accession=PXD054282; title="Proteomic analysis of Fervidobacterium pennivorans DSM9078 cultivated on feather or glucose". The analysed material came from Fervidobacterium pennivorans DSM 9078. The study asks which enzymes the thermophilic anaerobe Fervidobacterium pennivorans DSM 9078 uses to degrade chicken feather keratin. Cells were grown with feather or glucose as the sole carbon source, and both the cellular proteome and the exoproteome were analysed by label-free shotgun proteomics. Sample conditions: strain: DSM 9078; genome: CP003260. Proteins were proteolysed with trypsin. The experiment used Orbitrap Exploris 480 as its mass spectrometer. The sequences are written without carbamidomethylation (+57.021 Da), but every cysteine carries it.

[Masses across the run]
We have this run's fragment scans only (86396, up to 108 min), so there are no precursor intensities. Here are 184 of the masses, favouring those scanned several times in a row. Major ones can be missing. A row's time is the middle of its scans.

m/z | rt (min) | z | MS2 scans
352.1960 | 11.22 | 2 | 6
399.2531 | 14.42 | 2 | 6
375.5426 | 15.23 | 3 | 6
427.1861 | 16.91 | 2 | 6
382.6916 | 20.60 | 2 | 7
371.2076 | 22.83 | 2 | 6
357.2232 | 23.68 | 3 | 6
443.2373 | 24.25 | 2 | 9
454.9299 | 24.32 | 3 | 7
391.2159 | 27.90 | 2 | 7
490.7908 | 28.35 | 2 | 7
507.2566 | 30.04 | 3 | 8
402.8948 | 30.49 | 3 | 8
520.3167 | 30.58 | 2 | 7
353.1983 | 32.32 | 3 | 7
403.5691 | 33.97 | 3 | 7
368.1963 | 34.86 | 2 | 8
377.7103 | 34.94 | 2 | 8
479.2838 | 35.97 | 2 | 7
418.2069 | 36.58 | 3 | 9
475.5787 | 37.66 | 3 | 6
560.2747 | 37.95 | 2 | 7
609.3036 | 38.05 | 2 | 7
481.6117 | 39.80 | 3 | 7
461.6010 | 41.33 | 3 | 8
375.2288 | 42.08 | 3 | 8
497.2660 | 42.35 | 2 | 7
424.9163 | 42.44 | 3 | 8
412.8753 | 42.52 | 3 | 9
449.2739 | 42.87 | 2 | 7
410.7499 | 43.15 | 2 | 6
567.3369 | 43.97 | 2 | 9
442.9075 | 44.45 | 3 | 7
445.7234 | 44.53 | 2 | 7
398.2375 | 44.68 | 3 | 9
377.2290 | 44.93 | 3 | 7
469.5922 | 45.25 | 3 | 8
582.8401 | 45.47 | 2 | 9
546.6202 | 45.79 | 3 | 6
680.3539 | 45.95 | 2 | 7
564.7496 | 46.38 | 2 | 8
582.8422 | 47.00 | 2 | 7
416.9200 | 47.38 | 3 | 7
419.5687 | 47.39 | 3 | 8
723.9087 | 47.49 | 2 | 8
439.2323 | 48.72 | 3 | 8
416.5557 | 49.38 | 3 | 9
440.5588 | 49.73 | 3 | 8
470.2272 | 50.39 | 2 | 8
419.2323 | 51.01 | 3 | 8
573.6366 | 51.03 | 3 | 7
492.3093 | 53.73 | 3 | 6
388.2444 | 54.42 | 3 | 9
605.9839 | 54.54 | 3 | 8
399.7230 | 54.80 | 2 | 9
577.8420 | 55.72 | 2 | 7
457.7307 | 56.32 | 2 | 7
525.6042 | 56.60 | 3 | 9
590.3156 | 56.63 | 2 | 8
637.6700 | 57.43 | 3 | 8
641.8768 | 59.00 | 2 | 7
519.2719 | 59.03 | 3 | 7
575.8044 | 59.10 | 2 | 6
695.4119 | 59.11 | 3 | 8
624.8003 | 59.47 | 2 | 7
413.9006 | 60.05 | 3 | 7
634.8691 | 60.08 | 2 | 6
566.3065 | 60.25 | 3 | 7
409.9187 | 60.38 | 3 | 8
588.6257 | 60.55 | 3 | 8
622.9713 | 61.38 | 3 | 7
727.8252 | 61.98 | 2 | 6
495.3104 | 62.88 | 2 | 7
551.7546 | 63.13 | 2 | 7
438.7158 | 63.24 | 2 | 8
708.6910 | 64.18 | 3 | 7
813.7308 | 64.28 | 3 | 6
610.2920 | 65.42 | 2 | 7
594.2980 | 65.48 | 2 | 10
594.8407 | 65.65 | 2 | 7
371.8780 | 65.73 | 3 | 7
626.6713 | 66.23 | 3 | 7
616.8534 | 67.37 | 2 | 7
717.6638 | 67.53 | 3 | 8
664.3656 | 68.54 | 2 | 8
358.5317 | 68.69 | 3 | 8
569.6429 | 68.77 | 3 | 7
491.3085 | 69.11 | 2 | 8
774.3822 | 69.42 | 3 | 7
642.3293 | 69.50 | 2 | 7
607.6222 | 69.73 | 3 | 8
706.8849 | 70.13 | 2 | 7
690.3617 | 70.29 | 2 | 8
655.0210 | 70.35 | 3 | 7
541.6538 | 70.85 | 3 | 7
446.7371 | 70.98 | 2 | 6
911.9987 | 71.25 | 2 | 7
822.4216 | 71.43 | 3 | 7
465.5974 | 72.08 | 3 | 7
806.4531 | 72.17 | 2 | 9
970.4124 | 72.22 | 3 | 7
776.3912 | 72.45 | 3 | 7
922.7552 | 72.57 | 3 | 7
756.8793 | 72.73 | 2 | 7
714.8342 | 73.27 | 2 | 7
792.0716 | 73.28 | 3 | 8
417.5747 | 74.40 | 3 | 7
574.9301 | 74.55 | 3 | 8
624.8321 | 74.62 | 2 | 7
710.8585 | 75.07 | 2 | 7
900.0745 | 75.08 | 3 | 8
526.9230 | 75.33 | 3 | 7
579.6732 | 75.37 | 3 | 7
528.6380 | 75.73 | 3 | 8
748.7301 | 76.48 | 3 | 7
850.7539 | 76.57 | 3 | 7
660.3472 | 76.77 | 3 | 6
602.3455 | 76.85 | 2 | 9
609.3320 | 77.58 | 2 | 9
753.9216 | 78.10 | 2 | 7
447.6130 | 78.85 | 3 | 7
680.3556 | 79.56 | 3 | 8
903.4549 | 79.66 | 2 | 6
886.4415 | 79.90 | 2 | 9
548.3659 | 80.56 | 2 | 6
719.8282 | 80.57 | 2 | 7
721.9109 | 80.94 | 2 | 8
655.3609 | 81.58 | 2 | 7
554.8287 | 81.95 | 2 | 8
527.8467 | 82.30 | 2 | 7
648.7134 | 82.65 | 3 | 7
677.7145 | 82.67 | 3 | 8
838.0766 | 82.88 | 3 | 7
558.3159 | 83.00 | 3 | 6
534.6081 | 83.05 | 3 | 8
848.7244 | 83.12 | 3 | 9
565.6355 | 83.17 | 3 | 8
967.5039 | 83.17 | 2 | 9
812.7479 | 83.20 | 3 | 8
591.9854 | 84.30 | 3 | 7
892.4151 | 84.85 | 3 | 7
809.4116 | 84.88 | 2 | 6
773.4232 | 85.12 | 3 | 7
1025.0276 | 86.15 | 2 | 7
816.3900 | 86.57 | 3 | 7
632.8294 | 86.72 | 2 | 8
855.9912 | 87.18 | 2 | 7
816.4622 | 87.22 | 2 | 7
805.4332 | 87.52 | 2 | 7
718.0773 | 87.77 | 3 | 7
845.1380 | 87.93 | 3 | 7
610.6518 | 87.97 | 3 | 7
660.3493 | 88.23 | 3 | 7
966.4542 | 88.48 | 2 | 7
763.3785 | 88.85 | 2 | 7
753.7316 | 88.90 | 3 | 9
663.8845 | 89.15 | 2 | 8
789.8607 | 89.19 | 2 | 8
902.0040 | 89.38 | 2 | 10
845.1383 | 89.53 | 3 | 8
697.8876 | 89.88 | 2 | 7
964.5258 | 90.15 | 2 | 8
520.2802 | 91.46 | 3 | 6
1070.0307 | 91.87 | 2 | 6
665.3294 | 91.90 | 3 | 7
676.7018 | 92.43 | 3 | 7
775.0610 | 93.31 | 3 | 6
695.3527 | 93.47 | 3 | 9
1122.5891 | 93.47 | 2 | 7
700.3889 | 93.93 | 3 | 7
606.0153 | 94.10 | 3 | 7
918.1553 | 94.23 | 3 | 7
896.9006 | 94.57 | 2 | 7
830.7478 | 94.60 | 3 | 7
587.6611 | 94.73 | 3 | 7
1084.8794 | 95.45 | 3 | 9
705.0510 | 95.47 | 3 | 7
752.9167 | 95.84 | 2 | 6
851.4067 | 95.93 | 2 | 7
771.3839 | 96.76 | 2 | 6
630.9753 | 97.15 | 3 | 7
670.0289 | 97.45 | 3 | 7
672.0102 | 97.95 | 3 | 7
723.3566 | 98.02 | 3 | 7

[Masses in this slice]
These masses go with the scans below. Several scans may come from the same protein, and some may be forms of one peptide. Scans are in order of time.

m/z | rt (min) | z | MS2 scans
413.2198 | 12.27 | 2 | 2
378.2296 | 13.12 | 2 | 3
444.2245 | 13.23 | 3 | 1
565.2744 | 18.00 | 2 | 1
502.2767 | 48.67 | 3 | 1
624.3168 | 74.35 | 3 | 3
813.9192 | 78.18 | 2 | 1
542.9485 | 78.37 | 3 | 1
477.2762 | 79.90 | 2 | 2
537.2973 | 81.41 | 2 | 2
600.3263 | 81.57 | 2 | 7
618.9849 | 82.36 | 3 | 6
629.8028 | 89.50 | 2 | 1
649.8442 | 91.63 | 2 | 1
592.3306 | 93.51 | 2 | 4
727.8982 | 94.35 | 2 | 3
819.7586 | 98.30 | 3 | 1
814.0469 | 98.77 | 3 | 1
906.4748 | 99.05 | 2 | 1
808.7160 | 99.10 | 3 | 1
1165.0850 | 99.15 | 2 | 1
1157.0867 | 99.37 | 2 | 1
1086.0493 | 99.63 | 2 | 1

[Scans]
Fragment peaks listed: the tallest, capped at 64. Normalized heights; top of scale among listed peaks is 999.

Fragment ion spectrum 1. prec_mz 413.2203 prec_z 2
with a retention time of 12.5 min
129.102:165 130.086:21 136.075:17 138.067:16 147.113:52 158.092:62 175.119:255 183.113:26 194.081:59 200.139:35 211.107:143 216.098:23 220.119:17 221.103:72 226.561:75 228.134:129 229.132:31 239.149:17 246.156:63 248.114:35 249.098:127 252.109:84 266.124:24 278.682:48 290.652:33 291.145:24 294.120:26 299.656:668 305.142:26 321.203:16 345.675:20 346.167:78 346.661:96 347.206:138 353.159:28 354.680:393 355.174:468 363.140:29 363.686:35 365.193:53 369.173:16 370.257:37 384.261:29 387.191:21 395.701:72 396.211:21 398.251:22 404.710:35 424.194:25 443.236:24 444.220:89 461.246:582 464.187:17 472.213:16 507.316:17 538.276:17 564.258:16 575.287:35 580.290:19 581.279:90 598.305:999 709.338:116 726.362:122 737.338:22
Match: VQHNTAR
Confidence: 99%
Protein: Glutamate dehydrogenase (Ferpe_1357, H9UD41)
Identified fragments: 598.305: y5, 299.656: y5++, 461.246: y4, 355.174: y6-NH3++, 354.680: y6-H2O++, 175.119: y1, 211.107: b2-NH3, 347.206: y3, 228.134: b2, 726.362: y6, 709.338: y6-NH3, 581.279: y5-NH3, 444.220: y4-NH3, 252.109: int. HN, 246.156: y2, 158.092: y1-NH3, 365.193: b3, 363.686: y6++, 404.710: parent-NH3++, 200.139: a2, 290.652: y5-H2O++, 229.132: y2-NH3, 353.159: int. HNT, 424.194: int. HNTA, 443.236: y4-H2O, 291.145: y5-NH3++, 266.124: int. QH, 216.098: int. NT

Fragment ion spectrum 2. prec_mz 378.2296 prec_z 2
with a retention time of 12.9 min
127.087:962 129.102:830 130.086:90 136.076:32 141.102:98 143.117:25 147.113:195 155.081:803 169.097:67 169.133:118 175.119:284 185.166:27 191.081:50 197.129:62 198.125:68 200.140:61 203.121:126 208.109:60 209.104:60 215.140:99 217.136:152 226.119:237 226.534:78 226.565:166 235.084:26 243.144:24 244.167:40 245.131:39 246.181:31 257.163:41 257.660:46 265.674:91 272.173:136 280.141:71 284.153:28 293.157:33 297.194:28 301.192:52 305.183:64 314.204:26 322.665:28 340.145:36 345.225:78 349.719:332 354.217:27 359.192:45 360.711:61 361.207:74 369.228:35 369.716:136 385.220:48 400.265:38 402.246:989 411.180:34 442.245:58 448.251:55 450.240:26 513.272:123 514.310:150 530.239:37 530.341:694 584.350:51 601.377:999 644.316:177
Match: GPAKGGIR
Confidence: 90%
Protein: Glutamate dehydrogenase (Ferpe_1357, H9UD41)
Identified fragments: 601.377: y6, 402.246: y4, 127.087: a2, 155.081: b2, 530.341: y5, 349.719: y7++, 175.119: y1, 226.119: b3, 369.716: parent-NH3++, 265.674: y5++, 345.225: y3, 198.125: a3, 169.097: b4-NH3++, 200.140: int. AK, 208.109: b3-H2O, 301.192: y6++, 584.350: y6-NH3, 385.220: y4-NH3, 257.163: y5-NH3++, 369.228: parent-H2O++, 297.194: int. PAK, 354.217: b4, 243.144: int. KGG

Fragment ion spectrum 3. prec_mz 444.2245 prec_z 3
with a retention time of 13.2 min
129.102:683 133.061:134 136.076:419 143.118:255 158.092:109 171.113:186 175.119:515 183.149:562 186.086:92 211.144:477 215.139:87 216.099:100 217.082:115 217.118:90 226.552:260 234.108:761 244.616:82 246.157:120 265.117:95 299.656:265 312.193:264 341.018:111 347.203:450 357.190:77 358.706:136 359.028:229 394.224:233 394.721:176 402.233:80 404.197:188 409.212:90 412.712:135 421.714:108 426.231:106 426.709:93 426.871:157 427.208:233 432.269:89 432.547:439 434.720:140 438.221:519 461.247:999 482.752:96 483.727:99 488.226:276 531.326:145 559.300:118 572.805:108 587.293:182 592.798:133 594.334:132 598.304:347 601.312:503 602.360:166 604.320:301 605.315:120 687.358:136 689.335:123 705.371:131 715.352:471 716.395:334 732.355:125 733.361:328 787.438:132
Relative to scan 1, the neutral mass is about 505.23 Da heavier. The peaks in common include that scan's y1, y2, y3, y4, y5 and y5++. Shifted by that mass: scan 1's b2 to 733.361 (b6 here).
Match: EGYRVQHNTAR
Confidence: 99%
Protein: Glutamate dehydrogenase (Ferpe_1357, H9UD41)
Identified fragments: 461.247: y4, 438.221: parent-H2O+++, 175.119: y1, 601.312: y10++, 715.352: b6-H2O, 347.203: y3, 136.076: immonium Y, 598.304: y5, 733.361: b6, 488.226: b4-H2O, 299.656: y5++, 587.293: b5-H2O, 592.798: y10-NH3++, 705.371: a6, 246.157: y2, 158.092: y1-NH3, 572.805: y9++, 216.099: int. NT, 483.727: b8-H2O++, 482.752: y8-NH3++, 426.709: b7-H2O++, 244.616: b4-H2O++

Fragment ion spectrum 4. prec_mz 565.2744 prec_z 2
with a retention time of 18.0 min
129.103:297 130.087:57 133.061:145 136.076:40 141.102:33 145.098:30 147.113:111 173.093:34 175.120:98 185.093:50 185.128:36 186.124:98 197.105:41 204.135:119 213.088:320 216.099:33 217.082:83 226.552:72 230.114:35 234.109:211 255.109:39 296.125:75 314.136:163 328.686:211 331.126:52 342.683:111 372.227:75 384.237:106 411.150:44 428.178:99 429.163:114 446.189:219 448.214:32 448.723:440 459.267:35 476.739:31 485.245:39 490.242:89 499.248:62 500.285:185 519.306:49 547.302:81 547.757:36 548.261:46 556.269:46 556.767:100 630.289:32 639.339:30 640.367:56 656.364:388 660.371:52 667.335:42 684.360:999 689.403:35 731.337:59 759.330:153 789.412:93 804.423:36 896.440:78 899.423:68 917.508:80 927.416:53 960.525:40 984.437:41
Match: GGIRYHPDTN
Confidence: 98%
Protein: Glutamate dehydrogenase (Ferpe_1357, H9UD41)
Identified fragments: 684.360: b6, 448.723: b8++, 656.364: a6, 213.088: int. PD, 446.189: y4, 234.109: y2, 314.136: int. PDT, 133.061: y1, 429.163: y4-NH3, 342.683: b6++, 384.237: b4, 428.178: y4-H2O, 490.242: b9-H2O++, 217.082: y2-NH3, 547.302: b5, 896.440: b8, 296.125: int. PDT-H2O, 499.248: b9++, 331.126: y3-H2O, 185.093: int. PD-CO, 519.306: a5, 556.269: parent-H2O++, 667.335: b6-NH3, 136.076: immonium Y, 216.099: y2-H2O

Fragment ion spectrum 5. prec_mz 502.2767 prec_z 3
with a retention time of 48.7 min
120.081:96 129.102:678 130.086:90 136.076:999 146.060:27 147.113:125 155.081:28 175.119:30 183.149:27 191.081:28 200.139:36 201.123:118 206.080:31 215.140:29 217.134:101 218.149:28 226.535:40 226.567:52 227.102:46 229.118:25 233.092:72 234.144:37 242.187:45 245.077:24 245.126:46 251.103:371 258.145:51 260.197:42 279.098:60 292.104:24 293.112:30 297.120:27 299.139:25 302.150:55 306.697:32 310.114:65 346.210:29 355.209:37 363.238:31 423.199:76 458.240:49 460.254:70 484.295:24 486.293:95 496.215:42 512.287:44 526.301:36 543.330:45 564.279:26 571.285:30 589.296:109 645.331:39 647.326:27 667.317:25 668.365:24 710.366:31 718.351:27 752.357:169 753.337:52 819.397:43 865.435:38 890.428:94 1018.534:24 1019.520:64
Match: LKPFGPLYENAQK
Confidence: 99%
Protein: Glutamate dehydrogenase (Ferpe_1357, H9UD41)
Identified fragments: 136.076: immonium Y, 129.102: y1-H2O, 752.357: y6, 147.113: y1, 589.296: y5, 120.081: immonium F, 130.086: y1-NH3, 460.254: y4, 1019.520: y9, 302.150: int. PFG, 258.145: y2-NH3, 543.330: b5, 242.187: b2, 512.287: int. PFGPL, 865.435: y7, 526.301: b5-NH3, 571.285: y5-H2O, 346.210: y3

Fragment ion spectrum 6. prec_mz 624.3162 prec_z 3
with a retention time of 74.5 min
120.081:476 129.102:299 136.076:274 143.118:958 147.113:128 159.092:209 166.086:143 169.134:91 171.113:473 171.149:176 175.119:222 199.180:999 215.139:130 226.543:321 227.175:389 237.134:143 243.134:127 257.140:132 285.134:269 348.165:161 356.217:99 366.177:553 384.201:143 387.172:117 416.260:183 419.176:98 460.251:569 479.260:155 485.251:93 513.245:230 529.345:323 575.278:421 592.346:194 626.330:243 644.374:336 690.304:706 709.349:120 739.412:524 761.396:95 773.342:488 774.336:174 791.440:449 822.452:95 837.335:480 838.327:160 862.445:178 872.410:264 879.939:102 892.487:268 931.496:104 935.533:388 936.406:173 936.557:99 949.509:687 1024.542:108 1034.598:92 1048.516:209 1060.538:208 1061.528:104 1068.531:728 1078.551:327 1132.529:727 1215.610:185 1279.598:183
Match: ILEVHFPVVM(+15.99)DDGRVE
Confidence: 99%
Protein: Glutamate dehydrogenase (Ferpe_1357, H9UD41)
Identified fragments: 199.180: a2, 1068.531: y10-CH4SO, 1132.529: y10, 690.304: y6, 460.251: y4, 366.177: int. EVH, 739.412: b6, 773.342: y7-CH4SO, 837.335: y7, 120.081: immonium F, 575.278: y5, 227.175: b2, 935.533: b8, 872.410: y8-CH4SO, 513.245: int. EVHF, 592.346: b5, 1279.598: y11, 862.445: b15++, 936.406: y8, 348.165: int. EVH-H2O, 479.260: int. LEVH, 384.201: int. VHF, 387.172: y7-CH4SO++, 356.217: b3, 419.176: y7++, 1034.598: b9

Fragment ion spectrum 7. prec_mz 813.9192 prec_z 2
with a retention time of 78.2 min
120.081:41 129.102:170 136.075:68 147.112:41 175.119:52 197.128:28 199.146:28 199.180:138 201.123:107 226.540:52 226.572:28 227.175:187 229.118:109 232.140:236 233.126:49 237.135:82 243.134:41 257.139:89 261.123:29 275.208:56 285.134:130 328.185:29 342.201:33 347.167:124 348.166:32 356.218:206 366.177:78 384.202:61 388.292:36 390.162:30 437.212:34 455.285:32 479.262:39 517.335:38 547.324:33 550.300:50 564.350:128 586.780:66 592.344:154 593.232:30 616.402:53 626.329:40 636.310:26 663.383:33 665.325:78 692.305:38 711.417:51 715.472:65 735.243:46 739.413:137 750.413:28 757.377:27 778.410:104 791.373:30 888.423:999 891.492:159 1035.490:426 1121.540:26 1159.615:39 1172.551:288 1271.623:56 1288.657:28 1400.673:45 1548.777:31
Compared with scan 6, this peptide measures about 244.10 Da lighter. Shared peaks include that scan's b2, b3, b5 and b6. Shifted by that mass: scan 6's y7 to 593.232 (y5 here), y8 to 692.305 (y6 here), y10 to 888.423 (y8 here), y11 to 1035.490 (y9 here).
Match: ILEVHFPVVMDDGR
Confidence: 99%
Protein: Glutamate dehydrogenase (Ferpe_1357, H9UD41)
Identified fragments: 888.423: y8, 1035.490: y9, 1172.551: y10, 232.140: y2, 356.218: b3, 227.175: b2, 592.344: b5, 199.180: a2, 739.413: b6, 285.134: int. HF, 564.350: a5, 347.167: y3, 229.118: int. EV, 201.123: int. EV-CO, 257.139: int. HF-CO, 237.135: int. VH, 366.177: int. EVH, 586.780: y10++, 384.202: int. VHF, 1271.623: y11, 175.119: y1, 711.417: a6, 1400.673: y12, 120.081: immonium F, 243.134: int. LE, 479.262: int. LEVH, 692.305: y6, 342.201: int. LEV, 455.285: b4, 348.166: int. EVH-H2O, 593.232: y5, 791.373: y7, 199.146: int. VV, 197.128: int. PV, 757.377: y13++, 636.310: y11++

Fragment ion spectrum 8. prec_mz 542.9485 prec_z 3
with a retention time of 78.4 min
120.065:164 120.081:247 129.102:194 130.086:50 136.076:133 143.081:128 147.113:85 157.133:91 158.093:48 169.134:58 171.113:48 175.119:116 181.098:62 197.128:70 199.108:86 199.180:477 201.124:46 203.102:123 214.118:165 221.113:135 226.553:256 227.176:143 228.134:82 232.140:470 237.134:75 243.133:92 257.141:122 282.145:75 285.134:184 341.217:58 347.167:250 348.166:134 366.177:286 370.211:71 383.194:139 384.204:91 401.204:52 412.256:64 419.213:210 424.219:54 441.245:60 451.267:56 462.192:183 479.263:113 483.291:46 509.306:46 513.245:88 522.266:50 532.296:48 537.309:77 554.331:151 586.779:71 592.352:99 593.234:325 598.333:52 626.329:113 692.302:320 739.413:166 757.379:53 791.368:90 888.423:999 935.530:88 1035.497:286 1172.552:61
Same neutral mass as scan 7, at another charge and at about the same time. The peaks in common include scan 7's y5, y6, y7, y8, y9, y10, y10++ and y13++.
Match: ILEVHFPVVMDDGR
Confidence: 99%
Protein: Glutamate dehydrogenase (Ferpe_1357, H9UD41)
Identified fragments: 888.423: y8, 199.180: a2, 232.140: y2, 593.234: y5, 692.302: y6, 1035.497: y9, 366.177: int. EVH, 347.167: y3, 120.081: immonium F, 285.134: int. HF, 462.192: y4, 739.413: b6, 227.176: b2, 348.166: int. EVH-H2O, 257.141: int. HF-CO, 175.119: y1, 479.263: int. LEVH, 243.133: int. LE, 384.204: int. VHF, 791.368: y7, 935.530: b8, 513.245: int. EVHF, 237.134: int. VH, 370.211: b6++, 586.779: y10++, 197.128: int. PV, 1172.552: y10, 169.134: int. PV-CO, 757.379: y13++, 158.093: y1-NH3

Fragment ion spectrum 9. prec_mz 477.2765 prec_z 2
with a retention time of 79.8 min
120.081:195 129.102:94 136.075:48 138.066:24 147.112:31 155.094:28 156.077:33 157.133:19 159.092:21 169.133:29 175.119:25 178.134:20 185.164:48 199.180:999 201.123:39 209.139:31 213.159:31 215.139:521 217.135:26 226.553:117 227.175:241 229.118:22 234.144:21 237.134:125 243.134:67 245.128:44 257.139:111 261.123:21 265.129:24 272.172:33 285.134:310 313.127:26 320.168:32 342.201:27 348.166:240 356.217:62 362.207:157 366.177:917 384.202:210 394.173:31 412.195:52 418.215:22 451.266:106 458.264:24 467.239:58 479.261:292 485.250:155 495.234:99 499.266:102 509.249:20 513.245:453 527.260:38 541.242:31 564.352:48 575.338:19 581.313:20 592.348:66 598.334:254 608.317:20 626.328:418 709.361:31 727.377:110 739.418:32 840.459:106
Compared with scan 8, this peptide measures about 673.29 Da lighter. Recurring here: scan 8's b2 and b6. Moved by the same mass: scan 8's y8 to 215.139 (y2 here), y9 to 362.207 (y3 here), y10 to 499.266 (y4 here).
Match: ILEVHFPV
Confidence: 99%
Protein: Glutamate dehydrogenase (Ferpe_1357, H9UD41)
Identified fragments: 199.180: a2, 366.177: int. EVH, 215.139: y2, 513.245: int. EVHF, 479.261: int. LEVH, 598.334: y5, 227.175: b2, 348.166: int. EVH-H2O, 384.202: int. VHF, 120.081: immonium F, 362.207: y3, 727.377: y6, 840.459: y7, 499.266: y4, 592.348: b5, 356.217: b3, 564.352: a5, 739.418: b6, 709.361: y6-H2O, 342.201: int. LEV

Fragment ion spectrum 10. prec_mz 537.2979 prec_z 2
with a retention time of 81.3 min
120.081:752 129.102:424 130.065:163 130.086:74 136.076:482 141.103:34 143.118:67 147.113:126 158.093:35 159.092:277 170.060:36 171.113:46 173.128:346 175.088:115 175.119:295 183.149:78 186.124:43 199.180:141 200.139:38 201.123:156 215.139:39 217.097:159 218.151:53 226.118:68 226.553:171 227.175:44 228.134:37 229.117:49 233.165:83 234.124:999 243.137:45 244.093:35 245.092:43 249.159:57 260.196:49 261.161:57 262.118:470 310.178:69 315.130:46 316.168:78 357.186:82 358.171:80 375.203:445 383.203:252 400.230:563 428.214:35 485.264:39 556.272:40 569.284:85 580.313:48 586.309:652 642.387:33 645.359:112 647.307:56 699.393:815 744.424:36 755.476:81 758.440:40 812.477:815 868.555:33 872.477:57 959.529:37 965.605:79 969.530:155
Match: NFLLWPQR
Confidence: 99%
Protein: Glutamate dehydrogenase (Ferpe_1357, H9UD41)
Identified fragments: 234.124: a2, 699.393: y5, 812.477: y6, 120.081: immonium F, 586.309: y4, 400.230: y3, 262.118: b2, 375.203: b3, 175.119: y1, 159.092: immonium W, 383.203: y3-NH3, 199.180: int. LL-CO, 569.284: y4-NH3, 233.165: int. FL-CO, 226.118: int. PQ, 261.161: int. FL, 227.175: int. LL, 245.092: b2-NH3, 158.093: y1-NH3

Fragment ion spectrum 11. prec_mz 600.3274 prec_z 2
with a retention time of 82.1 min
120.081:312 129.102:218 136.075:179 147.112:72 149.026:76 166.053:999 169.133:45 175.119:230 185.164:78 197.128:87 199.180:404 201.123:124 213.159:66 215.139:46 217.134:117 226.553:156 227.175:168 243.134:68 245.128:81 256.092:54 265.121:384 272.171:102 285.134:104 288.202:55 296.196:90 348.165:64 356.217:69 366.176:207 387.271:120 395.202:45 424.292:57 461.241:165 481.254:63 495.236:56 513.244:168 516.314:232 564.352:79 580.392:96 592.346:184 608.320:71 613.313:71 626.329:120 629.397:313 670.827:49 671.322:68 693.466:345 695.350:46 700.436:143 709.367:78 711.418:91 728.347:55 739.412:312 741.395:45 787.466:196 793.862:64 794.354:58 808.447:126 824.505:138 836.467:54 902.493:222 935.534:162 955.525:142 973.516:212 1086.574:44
Against scan 6, this peptide measures about 671.29 Da lighter. Recurring here: that scan's b2, b3, b5, b6 and b8. Moved by the same mass: scan 6's y7 to 166.053 (y1 here), y8 to 265.121 (y2 here), y10 to 461.241 (y4 here).
Match: ILEVHFPVVM(+15.99)
Confidence: 99%
Protein: Glutamate dehydrogenase (Ferpe_1357, H9UD41)
Identified fragments: 166.053: y1, 199.180: a2, 265.121: y2, 120.081: immonium F, 739.412: b6, 366.176: int. EVH, 592.346: b5, 513.244: int. EVHF, 227.175: b2, 461.241: y4, 935.534: b8, 201.123: y2-CH4SO, 711.418: a6, 296.196: int. PVV, 564.352: a5, 356.217: b3, 348.165: int. EVH-H2O, 481.254: int. VHFP, 836.467: b7, 1086.574: y9

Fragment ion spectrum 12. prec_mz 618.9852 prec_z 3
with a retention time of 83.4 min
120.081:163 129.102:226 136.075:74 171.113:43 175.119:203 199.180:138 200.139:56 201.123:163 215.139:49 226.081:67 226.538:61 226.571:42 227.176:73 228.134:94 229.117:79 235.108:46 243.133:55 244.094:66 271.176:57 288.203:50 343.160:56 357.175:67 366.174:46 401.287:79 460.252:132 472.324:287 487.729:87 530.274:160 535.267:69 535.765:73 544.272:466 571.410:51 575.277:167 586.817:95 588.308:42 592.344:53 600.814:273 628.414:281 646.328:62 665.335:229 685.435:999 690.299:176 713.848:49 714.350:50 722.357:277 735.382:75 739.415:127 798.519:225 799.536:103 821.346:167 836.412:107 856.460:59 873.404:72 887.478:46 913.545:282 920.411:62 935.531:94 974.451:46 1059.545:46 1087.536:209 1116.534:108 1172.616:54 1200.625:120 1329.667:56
Relative to scan 6, the neutral mass is about 15.99 Da lighter. Recurring here: scan 6's b2, b5, b6, b8, y4, y5 and y6. Shifted by that mass: scan 6's y7 to 821.346, y8 to 920.411, y10 to 1116.534.
Match: ILEVHFPVVMDDGRVE
Confidence: 99%
Protein: Glutamate dehydrogenase (Ferpe_1357, H9UD41)
Identified fragments: 690.299: y6, 821.346: y7, 575.277: y5, 120.081: immonium F, 199.180: a2, 460.252: y4, 739.415: b6, 1116.534: y10, 935.531: b8, 229.117: y2-H2O, 227.176: b2, 920.411: y8, 592.344: b5

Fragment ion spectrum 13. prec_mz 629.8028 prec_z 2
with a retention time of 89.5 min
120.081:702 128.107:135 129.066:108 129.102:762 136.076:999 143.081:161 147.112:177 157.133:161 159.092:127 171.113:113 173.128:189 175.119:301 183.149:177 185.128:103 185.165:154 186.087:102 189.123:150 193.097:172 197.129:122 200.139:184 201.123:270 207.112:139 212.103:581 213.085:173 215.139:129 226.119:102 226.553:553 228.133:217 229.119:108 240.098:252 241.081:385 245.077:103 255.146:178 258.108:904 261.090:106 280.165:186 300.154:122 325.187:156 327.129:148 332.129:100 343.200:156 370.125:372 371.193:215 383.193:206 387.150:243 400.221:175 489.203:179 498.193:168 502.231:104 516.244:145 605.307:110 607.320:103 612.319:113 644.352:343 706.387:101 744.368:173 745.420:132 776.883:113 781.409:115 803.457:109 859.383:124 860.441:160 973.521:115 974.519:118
Match: AADLMELDPNIG
Confidence: 99%
Protein: Glutamate dehydrogenase (Ferpe_1357, H9UD41)
Identified fragments: 258.108: b3, 240.098: b3-H2O, 371.193: b4, 383.193: y4-NH3, 400.221: y4, 744.368: b7, 143.081: b2, 343.200: a4, 189.123: y2, 859.383: b8, 171.113: y2-H2O, 502.231: b5

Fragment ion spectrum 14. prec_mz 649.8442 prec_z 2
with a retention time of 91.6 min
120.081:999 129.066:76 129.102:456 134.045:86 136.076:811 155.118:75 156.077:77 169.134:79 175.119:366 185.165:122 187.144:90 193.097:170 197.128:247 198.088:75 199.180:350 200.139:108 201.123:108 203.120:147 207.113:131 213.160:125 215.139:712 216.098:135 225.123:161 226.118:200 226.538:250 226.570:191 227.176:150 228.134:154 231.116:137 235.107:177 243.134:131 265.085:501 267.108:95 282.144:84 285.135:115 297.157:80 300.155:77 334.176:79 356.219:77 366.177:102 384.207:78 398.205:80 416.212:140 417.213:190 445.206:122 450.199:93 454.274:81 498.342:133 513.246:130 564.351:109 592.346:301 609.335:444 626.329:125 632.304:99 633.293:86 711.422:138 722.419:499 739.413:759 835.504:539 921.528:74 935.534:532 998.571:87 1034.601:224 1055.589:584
Compared with scan 8, this peptide measures about 328.15 Da lighter. The peaks in common include that scan's b2, b6 and b8. Shifted by that mass: scan 8's y4 to 134.045 (y1 here), y5 to 265.085 (y2 here).
Match: ILEVHFPVVMD
Confidence: 99%
Protein: Glutamate dehydrogenase (Ferpe_1357, H9UD41)
Identified fragments: 120.081: immonium F, 739.413: b6, 935.534: b8, 265.085: y2, 199.180: a2, 592.346: b5, 1034.601: b9, 227.176: b2, 711.422: a6, 513.246: int. EVHF, 445.206: y4-H2O, 564.351: a5, 366.177: int. EVH, 134.045: y1, 356.219: b3

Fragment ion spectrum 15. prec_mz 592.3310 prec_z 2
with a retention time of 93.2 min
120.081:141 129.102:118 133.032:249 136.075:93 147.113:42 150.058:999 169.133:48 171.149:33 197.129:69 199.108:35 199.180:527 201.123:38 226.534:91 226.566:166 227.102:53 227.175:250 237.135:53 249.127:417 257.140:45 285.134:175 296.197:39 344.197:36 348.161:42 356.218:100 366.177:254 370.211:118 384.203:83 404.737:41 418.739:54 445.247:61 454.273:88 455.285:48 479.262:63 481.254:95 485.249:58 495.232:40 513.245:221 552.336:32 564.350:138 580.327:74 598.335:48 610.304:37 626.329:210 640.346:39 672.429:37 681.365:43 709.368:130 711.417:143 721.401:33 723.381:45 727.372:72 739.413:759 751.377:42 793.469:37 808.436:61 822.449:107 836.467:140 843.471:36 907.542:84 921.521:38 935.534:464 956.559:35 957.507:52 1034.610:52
Compared with scan 11, this peptide measures about 15.99 Da lighter. Shared peaks include that scan's b2, b3, b6, b7 and b8. Moved by the same mass: that scan's y1 to 150.058, y2 to 249.127, y4 to 445.247.
Match: ILEVHFPVVM
Confidence: 99%
Protein: Glutamate dehydrogenase (Ferpe_1357, H9UD41)
Identified fragments: 150.058: y1, 739.413: b6, 199.180: a2, 935.534: b8, 249.127: y2, 366.177: int. EVH, 227.175: b2, 513.245: int. EVHF, 285.134: int. HF, 711.417: a6, 120.081: immonium F, 836.467: b7, 370.211: b6++, 356.218: b3, 481.254: int. VHFP, 907.542: a8, 384.203: int. VHF, 197.129: int. PV, 479.262: int. LEVH, 445.247: y4, 418.739: b7++, 237.135: int. VH, 1034.610: b9, 455.285: b4, 169.133: int. PV-CO, 257.140: int. HF-CO, 296.197: int. PVV, 344.197: int. FPV, 721.401: b6-H2O

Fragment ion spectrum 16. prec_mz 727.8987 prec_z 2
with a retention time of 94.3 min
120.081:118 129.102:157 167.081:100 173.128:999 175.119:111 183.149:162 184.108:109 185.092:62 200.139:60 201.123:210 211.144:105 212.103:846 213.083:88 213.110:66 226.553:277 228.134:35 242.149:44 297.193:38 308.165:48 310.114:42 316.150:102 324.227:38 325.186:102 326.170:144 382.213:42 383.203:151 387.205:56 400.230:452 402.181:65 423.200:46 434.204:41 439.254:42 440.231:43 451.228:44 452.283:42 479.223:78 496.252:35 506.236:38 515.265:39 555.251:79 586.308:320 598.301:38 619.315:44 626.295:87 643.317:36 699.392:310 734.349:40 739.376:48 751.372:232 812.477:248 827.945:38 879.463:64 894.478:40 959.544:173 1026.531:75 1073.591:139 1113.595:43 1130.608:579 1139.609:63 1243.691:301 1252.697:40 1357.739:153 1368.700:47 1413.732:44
Compared with scan 10, this peptide measures about 381.20 Da heavier. Recurring here: scan 10's y1, y3, y4, y5 and y6. Shifted by that mass: that scan's b2 to 643.317 (b6 here).
Match: PNIGNFLLWPQR
Confidence: 99%
Protein: Glutamate dehydrogenase (Ferpe_1357, H9UD41)
Identified fragments: 212.103: b2, 1130.608: y9, 400.230: y3, 586.308: y4, 699.392: y5, 1243.691: y10, 812.477: y6, 959.544: y7, 1357.739: y11, 383.203: y3-NH3, 1073.591: y8, 120.081: immonium F, 175.119: y1, 184.108: a2, 325.186: b3, 626.295: b6-NH3, 479.223: b5-NH3, 200.139: int. NI-CO, 739.376: b7-NH3, 297.193: a3, 643.317: b6, 228.134: int. NI, 496.252: b5

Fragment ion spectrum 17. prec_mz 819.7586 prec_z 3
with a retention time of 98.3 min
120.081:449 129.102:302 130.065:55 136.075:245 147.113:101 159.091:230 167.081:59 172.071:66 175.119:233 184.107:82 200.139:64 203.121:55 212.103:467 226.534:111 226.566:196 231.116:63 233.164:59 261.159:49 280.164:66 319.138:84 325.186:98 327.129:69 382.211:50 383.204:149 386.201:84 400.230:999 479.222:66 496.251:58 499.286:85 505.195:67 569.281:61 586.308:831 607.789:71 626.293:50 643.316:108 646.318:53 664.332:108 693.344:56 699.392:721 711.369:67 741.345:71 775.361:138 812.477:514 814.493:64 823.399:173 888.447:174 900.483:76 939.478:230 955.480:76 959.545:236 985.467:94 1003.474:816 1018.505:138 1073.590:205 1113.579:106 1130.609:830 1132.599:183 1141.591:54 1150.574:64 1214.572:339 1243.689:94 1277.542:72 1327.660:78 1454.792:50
Relative to scan 16, the neutral mass is about 1002.47 Da heavier. Shared peaks include that scan's y3, y4, y5, y6, y7, y8, y9 and y10. Shifted by that mass: that scan's b2 to 1214.572 (b11 here), b3 to 1327.660 (b12 here).
Match: KAADLM(+15.99)ELDPNIGNFLLWPQR
Confidence: 99%
Protein: Glutamate dehydrogenase (Ferpe_1357, H9UD41)
Identified fragments: 400.230: y3, 586.308: y4, 1130.609: y9, 1003.474: b9, 699.392: y5, 812.477: y6, 212.103: int. PN, 120.081: immonium F, 1214.572: b11, 959.545: y7, 175.119: y1, 939.478: b9-CH4SO, 159.091: immonium W, 1073.590: y8, 888.447: b8, 823.399: b15++, 383.204: y3-NH3, 775.361: b7, 664.332: b12++, 643.316: int. PNIGNF, 1113.579: y9-NH3, 325.186: int. PNI, 985.467: b9-H2O, 1243.689: y10, 499.286: b5, 386.201: b4, 319.138: int. GNF, 184.107: int. PN-CO, 1327.660: b12, 607.789: b11++, 741.345: b14-NH3++, 327.129: int. DPN, 711.369: b7-CH4SO, 505.195: int. DLM(+15.99)E, 172.071: int. GN, 1150.574: b11-CH4SO, 200.139: b2, 569.281: y4-NH3, 233.164: int. FL-CO, 496.251: int. PNIGN, 646.318: b6, 1454.792: y12, 261.159: int. FL

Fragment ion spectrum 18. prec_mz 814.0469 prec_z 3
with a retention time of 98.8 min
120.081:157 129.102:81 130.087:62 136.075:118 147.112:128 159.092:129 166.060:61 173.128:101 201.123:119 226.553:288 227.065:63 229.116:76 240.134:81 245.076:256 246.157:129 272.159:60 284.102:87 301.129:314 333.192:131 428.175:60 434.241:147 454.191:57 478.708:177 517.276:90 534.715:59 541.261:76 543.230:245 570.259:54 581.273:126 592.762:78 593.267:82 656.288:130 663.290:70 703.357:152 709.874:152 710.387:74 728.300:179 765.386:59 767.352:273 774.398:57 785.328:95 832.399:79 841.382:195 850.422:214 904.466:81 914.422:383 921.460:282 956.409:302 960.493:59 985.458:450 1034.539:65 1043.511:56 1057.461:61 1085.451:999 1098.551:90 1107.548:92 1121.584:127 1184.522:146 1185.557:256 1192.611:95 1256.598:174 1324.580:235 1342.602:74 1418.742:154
Match: YHPDTNLDEVASLAFWM(+15.99)TWK
Confidence: 99%
Protein: Glutamate dehydrogenase (Ferpe_1357, H9UD41)
Identified fragments: 1085.451: b9, 985.458: y7, 914.422: y6, 301.129: b2, 956.409: b8, 921.460: y7-CH4SO, 767.352: y5, 245.076: int. DE, 543.230: b9++, 1324.580: b12-H2O, 850.422: y6-CH4SO, 841.382: b7, 728.300: b6, 478.708: b8++, 120.081: immonium F, 703.357: y5-CH4SO, 434.241: y3, 1184.522: b10, 333.192: y2, 656.288: int. PDTNLD, 159.092: immonium W, 147.112: y1, 581.273: y4, 201.123: int. SL, 136.075: immonium Y, 173.128: int. SL-CO, 1192.611: y10-CH4SO, 517.276: y4-CH4SO, 1098.551: y8, 593.267: b10++ isotope, 129.102: y1-H2O, 592.762: b10++, 229.116: int. LD, 541.261: y8-NH3++, 663.290: b12-NH3++, 1034.539: y8-CH4SO, 227.065: int. DE-H2O, 130.087: y1-NH3, 1057.461: a9, 428.175: int. PDTN, 272.159: int. ASL, 534.715: b9-NH3++

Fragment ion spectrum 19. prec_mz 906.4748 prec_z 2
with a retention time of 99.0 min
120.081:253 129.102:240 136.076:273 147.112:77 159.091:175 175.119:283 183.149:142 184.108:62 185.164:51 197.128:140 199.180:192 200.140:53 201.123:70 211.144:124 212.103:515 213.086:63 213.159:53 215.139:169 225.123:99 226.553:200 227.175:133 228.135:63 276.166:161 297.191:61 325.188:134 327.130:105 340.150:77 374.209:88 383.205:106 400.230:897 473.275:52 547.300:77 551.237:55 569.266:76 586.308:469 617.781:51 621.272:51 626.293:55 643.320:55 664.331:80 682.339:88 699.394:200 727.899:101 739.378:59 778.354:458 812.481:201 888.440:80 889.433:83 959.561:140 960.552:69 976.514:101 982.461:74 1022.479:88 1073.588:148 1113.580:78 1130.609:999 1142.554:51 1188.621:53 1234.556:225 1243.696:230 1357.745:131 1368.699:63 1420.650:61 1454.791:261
Relative to scan 16, this peptide measures about 357.15 Da heavier. Shared peaks include that scan's y3, y4, y5, y6, y8, y9, y10 and y11. Shifted by that mass: that scan's b3 to 682.339 (b6 here).
Match: ELDPNIGNFLLWPQR
Confidence: 99%
Protein: Glutamate dehydrogenase (Ferpe_1357, H9UD41)
Identified fragments: 1130.609: y9, 400.230: y3, 212.103: int. PN, 586.308: y4, 175.119: y1, 1454.791: y12, 120.081: immonium F, 1243.696: y10, 812.481: y6, 699.394: y5, 199.180: int. LL-CO, 159.091: immonium W, 215.139: a2, 1073.588: y8, 325.188: int. PNI, 227.175: int. LL, 1357.745: y11, 383.205: y3-NH3, 327.130: int. DPN, 727.899: y12++, 225.123: b2-H2O, 682.339: b6, 664.331: b6-H2O, 1113.580: y9-NH3, 340.150: b3-H2O, 982.461: b9-H2O, 213.086: int. DP, 228.135: int. NI, 184.108: int. PN-CO, 643.320: int. PNIGNF, 200.140: int. NI-CO

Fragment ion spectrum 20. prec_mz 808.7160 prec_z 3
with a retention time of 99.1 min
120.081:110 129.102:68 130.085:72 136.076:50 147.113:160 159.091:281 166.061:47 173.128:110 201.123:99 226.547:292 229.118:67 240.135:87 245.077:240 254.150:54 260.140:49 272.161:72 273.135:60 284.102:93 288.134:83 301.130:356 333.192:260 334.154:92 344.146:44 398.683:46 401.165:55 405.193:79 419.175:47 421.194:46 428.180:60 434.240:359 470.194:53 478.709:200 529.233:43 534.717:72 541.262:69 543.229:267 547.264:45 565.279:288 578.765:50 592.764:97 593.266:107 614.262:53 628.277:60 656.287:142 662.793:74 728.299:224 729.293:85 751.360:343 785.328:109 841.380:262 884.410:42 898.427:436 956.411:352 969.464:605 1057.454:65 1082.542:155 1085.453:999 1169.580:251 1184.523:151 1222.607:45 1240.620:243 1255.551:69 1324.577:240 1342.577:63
Against scan 18, the neutral mass is about 15.99 Da lighter. Recurring here: that scan's b8++, b9, b9++, b10, b10++, y1, y2 and y3. Shifted by that mass: that scan's y4 to 565.279, y5 to 751.360, y6 to 898.427, y7 to 969.464, y8 to 1082.542.
Match: YHPDTNLDEVASLAFWMTWK
Confidence: 99%
Protein: Glutamate dehydrogenase (Ferpe_1357, H9UD41)
Identified fragments: 1085.453: b9, 969.464: y7, 898.427: y6, 434.240: y3, 301.130: b2, 956.411: b8, 751.360: y5, 565.279: y4, 159.091: immonium W, 543.229: b9++, 841.380: b7, 333.192: y2, 1169.580: y9, 1240.620: y10, 245.077: int. DE, 1324.577: b12-H2O, 728.299: b6, 478.709: b8++, 147.113: y1, 1082.542: y8, 1184.523: b10, 656.287: int. PDTNLD, 173.128: int. SL-CO, 120.081: immonium F, 593.266: b10++ isotope, 201.123: int. SL, 592.764: b10++, 334.154: int. FW, 288.134: int. TW, 405.193: int. AFW, 662.793: b12-H2O++, 130.085: y1-NH3, 534.717: b9-NH3++, 272.161: int. ASL, 541.262: int. PDTNL, 1255.551: b11, 129.102: y1-H2O, 229.118: int. LD, 1057.454: a9, 1342.577: b12, 428.180: int. PDTN, 273.135: a2, 628.277: b11++, 401.165: int. WMT-H2O, 254.150: int. ASL-H2O, 470.194: b8-NH3++, 614.262: b5, 136.076: immonium Y, 260.140: int. TW-CO, 419.175: int. WMT, 421.194: b7++, 547.264: y4-H2O, 1222.607: y10-H2O, 344.146: int. DEV

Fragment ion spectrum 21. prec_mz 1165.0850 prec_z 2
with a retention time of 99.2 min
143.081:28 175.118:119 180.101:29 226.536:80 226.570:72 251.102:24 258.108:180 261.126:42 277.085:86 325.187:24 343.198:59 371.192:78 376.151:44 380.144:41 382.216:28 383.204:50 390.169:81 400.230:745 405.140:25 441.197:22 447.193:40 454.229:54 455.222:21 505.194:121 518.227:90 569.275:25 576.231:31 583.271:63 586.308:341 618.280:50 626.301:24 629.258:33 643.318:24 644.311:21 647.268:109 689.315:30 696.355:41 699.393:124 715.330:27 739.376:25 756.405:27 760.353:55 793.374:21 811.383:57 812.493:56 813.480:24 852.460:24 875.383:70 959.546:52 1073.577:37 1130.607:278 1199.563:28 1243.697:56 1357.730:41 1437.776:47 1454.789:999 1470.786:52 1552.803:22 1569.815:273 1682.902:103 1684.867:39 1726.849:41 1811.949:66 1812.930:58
Compared with scan 17, this peptide measures about 128.10 Da lighter. The peaks in common include scan 17's y1, y3, y4, y5, y7, y9, y10 and y12. Shifted by that mass: that scan's b4 to 258.108 (b3 here), b5 to 371.192 (b4 here), b6 to 518.227 (b5 here), b7 to 647.268 (b6 here), b8 to 760.353 (b7 here).
Match: AADLM(+15.99)ELDPNIGNFLLWPQR
Confidence: 99%
Protein: Glutamate dehydrogenase (Ferpe_1357, H9UD41)
Identified fragments: 1454.789: y12, 400.230: y3, 586.308: y4, 1130.607: y9, 1569.815: y13, 258.108: b3, 699.393: y5, 505.194: int. DLM(+15.99)E, 175.118: y1, 647.268: b6, 1682.902: y14, 518.227: b5, 277.085: int. M(+15.99)E, 390.169: int. LM(+15.99)E, 371.192: b4, 875.383: b8, 1811.949: y15, 583.271: b6-CH4SO, 343.198: a4, 811.383: b8-CH4SO, 1243.697: y10, 760.353: b7, 454.229: b5-CH4SO, 959.546: y7, 383.204: y3-NH3, 376.151: int. DLM(+15.99), 261.126: int. LM(+15.99), 696.355: b7-CH4SO, 1357.730: y11, 447.193: int. ADLM(+15.99), 629.258: b6-H2O, 143.081: b2, 1199.563: b11, 382.216: y3-H2O, 325.187: int. PNI, 643.318: int. PNIGNF

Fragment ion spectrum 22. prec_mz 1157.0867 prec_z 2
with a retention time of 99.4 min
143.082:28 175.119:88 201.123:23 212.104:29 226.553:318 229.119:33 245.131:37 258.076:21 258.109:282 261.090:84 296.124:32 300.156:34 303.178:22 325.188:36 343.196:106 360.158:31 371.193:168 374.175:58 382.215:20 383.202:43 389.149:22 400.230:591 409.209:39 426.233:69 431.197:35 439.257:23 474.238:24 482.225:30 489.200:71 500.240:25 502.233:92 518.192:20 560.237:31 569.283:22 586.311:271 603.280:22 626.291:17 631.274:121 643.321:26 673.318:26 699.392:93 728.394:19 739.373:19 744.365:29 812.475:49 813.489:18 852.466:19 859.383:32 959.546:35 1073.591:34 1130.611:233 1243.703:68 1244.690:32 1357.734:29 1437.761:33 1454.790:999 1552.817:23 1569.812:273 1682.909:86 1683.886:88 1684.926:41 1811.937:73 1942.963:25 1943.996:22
Compared with scan 21, this peptide measures about 16.00 Da lighter. Shared peaks include scan 21's y7, y9, y10, y11, y12, y13, y14 and y15. Moved by the same mass: that scan's b5 to 502.233, b6 to 631.274, b7 to 744.365, b8 to 859.383.
Match: AADLMELDPNIGNFLLWPQR
Confidence: 99%
Protein: Glutamate dehydrogenase (Ferpe_1357, H9UD41)
Identified fragments: 1454.790: y12, 400.230: y3, 258.109: b3, 1569.812: y13, 586.311: y4, 1130.611: y9, 371.193: b4, 631.274: b6, 343.196: a4, 699.392: y5, 502.233: b5, 175.119: y1, 1682.909: y14, 261.090: int. ME, 1811.937: y15, 489.200: int. DLME, 1243.703: y10, 374.175: int. LME, 812.475: y6, 383.202: y3-NH3, 245.131: int. LM, 325.188: int. PNI, 959.546: y7, 431.197: int. ADLM, 1073.591: y8, 300.156: int. ADL, 1437.761: y12-NH3, 229.119: int. DL, 859.383: b8, 360.158: int. DLM, 212.104: int. PN, 1357.734: y11, 744.365: b7, 143.082: b2, 643.321: int. PNIGNF, 1942.963: y16, 474.238: a5, 201.123: int. DL-CO, 303.178: y2, 569.283: y4-NH3, 603.280: a6

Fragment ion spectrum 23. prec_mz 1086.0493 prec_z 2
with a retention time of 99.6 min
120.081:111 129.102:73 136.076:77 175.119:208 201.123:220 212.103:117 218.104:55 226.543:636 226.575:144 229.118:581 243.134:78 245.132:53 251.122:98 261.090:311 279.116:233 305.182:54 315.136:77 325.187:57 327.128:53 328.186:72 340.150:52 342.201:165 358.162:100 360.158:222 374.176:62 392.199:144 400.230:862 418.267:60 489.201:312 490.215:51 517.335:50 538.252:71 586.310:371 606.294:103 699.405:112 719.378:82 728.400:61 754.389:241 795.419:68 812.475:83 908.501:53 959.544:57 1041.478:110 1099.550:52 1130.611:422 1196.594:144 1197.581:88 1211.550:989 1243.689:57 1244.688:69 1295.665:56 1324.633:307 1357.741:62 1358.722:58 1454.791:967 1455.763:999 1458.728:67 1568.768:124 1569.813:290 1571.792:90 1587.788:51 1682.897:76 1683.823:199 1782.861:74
Compared with scan 22, the neutral mass is about 142.07 Da lighter. Recurring here: scan 22's y6, y7, y9, y10, y11, y12, y13 and y14. Shifted by that mass: scan 22's b4 to 229.118 (b2 here), b5 to 360.158 (b3 here), b6 to 489.201 (b4 here).
Match: DLMELDPNIGNFLLWPQR
Confidence: 99%
Protein: Glutamate dehydrogenase (Ferpe_1357, H9UD41)
Identified fragments: 1454.791: y12, 400.230: y3, 229.118: b2, 1130.611: y9, 586.310: y4, 489.201: b4, 261.090: int. ME, 1569.813: y13, 360.158: b3, 201.123: a2, 175.119: y1, 1568.768: b14-NH3, 212.103: int. PN, 120.081: immonium F, 358.162: int. ELD, 812.475: y6, 719.378: y12-NH3++, 243.134: int. EL, 1682.897: y14, 1244.688: y10 isotope, 1357.741: y11, 374.176: int. LME, 959.544: y7, 325.187: int. PNI, 1243.689: y10, 327.128: int. DPN, 245.132: int. LM, 340.150: int. ELD-H2O

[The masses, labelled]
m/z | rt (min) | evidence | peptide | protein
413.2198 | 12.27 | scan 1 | VQHNTAR | Glutamate dehydrogenase (H9UD41)
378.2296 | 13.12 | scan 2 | GPAKGGIR | Glutamate dehydrogenase (H9UD41)
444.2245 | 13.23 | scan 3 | EGYRVQHNTAR | Glutamate dehydrogenase (H9UD41)
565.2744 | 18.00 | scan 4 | GGIRYHPDTN | Glutamate dehydrogenase (H9UD41)
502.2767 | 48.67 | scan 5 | LKPFGPLYENAQK | Glutamate dehydrogenase (H9UD41)
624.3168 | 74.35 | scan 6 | ILEVHFPVVM(+15.99)DDGRVE | Glutamate dehydrogenase (H9UD41)
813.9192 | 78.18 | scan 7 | ILEVHFPVVMDDGR | Glutamate dehydrogenase (H9UD41)
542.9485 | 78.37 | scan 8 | ILEVHFPVVMDDGR | Glutamate dehydrogenase (H9UD41)
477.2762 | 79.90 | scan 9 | ILEVHFPV | Glutamate dehydrogenase (H9UD41)
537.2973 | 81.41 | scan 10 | NFLLWPQR | Glutamate dehydrogenase (H9UD41)
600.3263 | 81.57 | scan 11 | ILEVHFPVVM(+15.99) | Glutamate dehydrogenase (H9UD41)
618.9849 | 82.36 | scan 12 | ILEVHFPVVMDDGRVE | Glutamate dehydrogenase (H9UD41)
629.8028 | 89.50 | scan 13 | AADLMELDPNIG | Glutamate dehydrogenase (H9UD41)
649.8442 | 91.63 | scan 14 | ILEVHFPVVMD | Glutamate dehydrogenase (H9UD41)
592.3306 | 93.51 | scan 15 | ILEVHFPVVM | Glutamate dehydrogenase (H9UD41)
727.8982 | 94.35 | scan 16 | PNIGNFLLWPQR | Glutamate dehydrogenase (H9UD41)
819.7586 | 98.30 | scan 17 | KAADLM(+15.99)ELDPNIGNFLLWPQR | Glutamate dehydrogenase (H9UD41)
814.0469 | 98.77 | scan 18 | YHPDTNLDEVASLAFWM(+15.99)TWK | Glutamate dehydrogenase (H9UD41)
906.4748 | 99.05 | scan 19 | ELDPNIGNFLLWPQR | Glutamate dehydrogenase (H9UD41)
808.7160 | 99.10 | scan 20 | YHPDTNLDEVASLAFWMTWK | Glutamate dehydrogenase (H9UD41)
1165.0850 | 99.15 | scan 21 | AADLM(+15.99)ELDPNIGNFLLWPQR | Glutamate dehydrogenase (H9UD41)
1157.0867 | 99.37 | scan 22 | AADLMELDPNIGNFLLWPQR | Glutamate dehydrogenase (H9UD41)
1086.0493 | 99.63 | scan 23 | DLMELDPNIGNFLLWPQR | Glutamate dehydrogenase (H9UD41)

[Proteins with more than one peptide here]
- Scans 1, 2, 3, 4, 5, 6, 7, 8, 9, 10, 11, 12, 13, 14, 15, 16, 17, 18, 19, 20, 21, 22 and 23: 18 peptides of Glutamate dehydrogenase (Ferpe_1357, H9UD41). These scans cover residues 9-21, 25-61 and 64-102 of its 427 residues.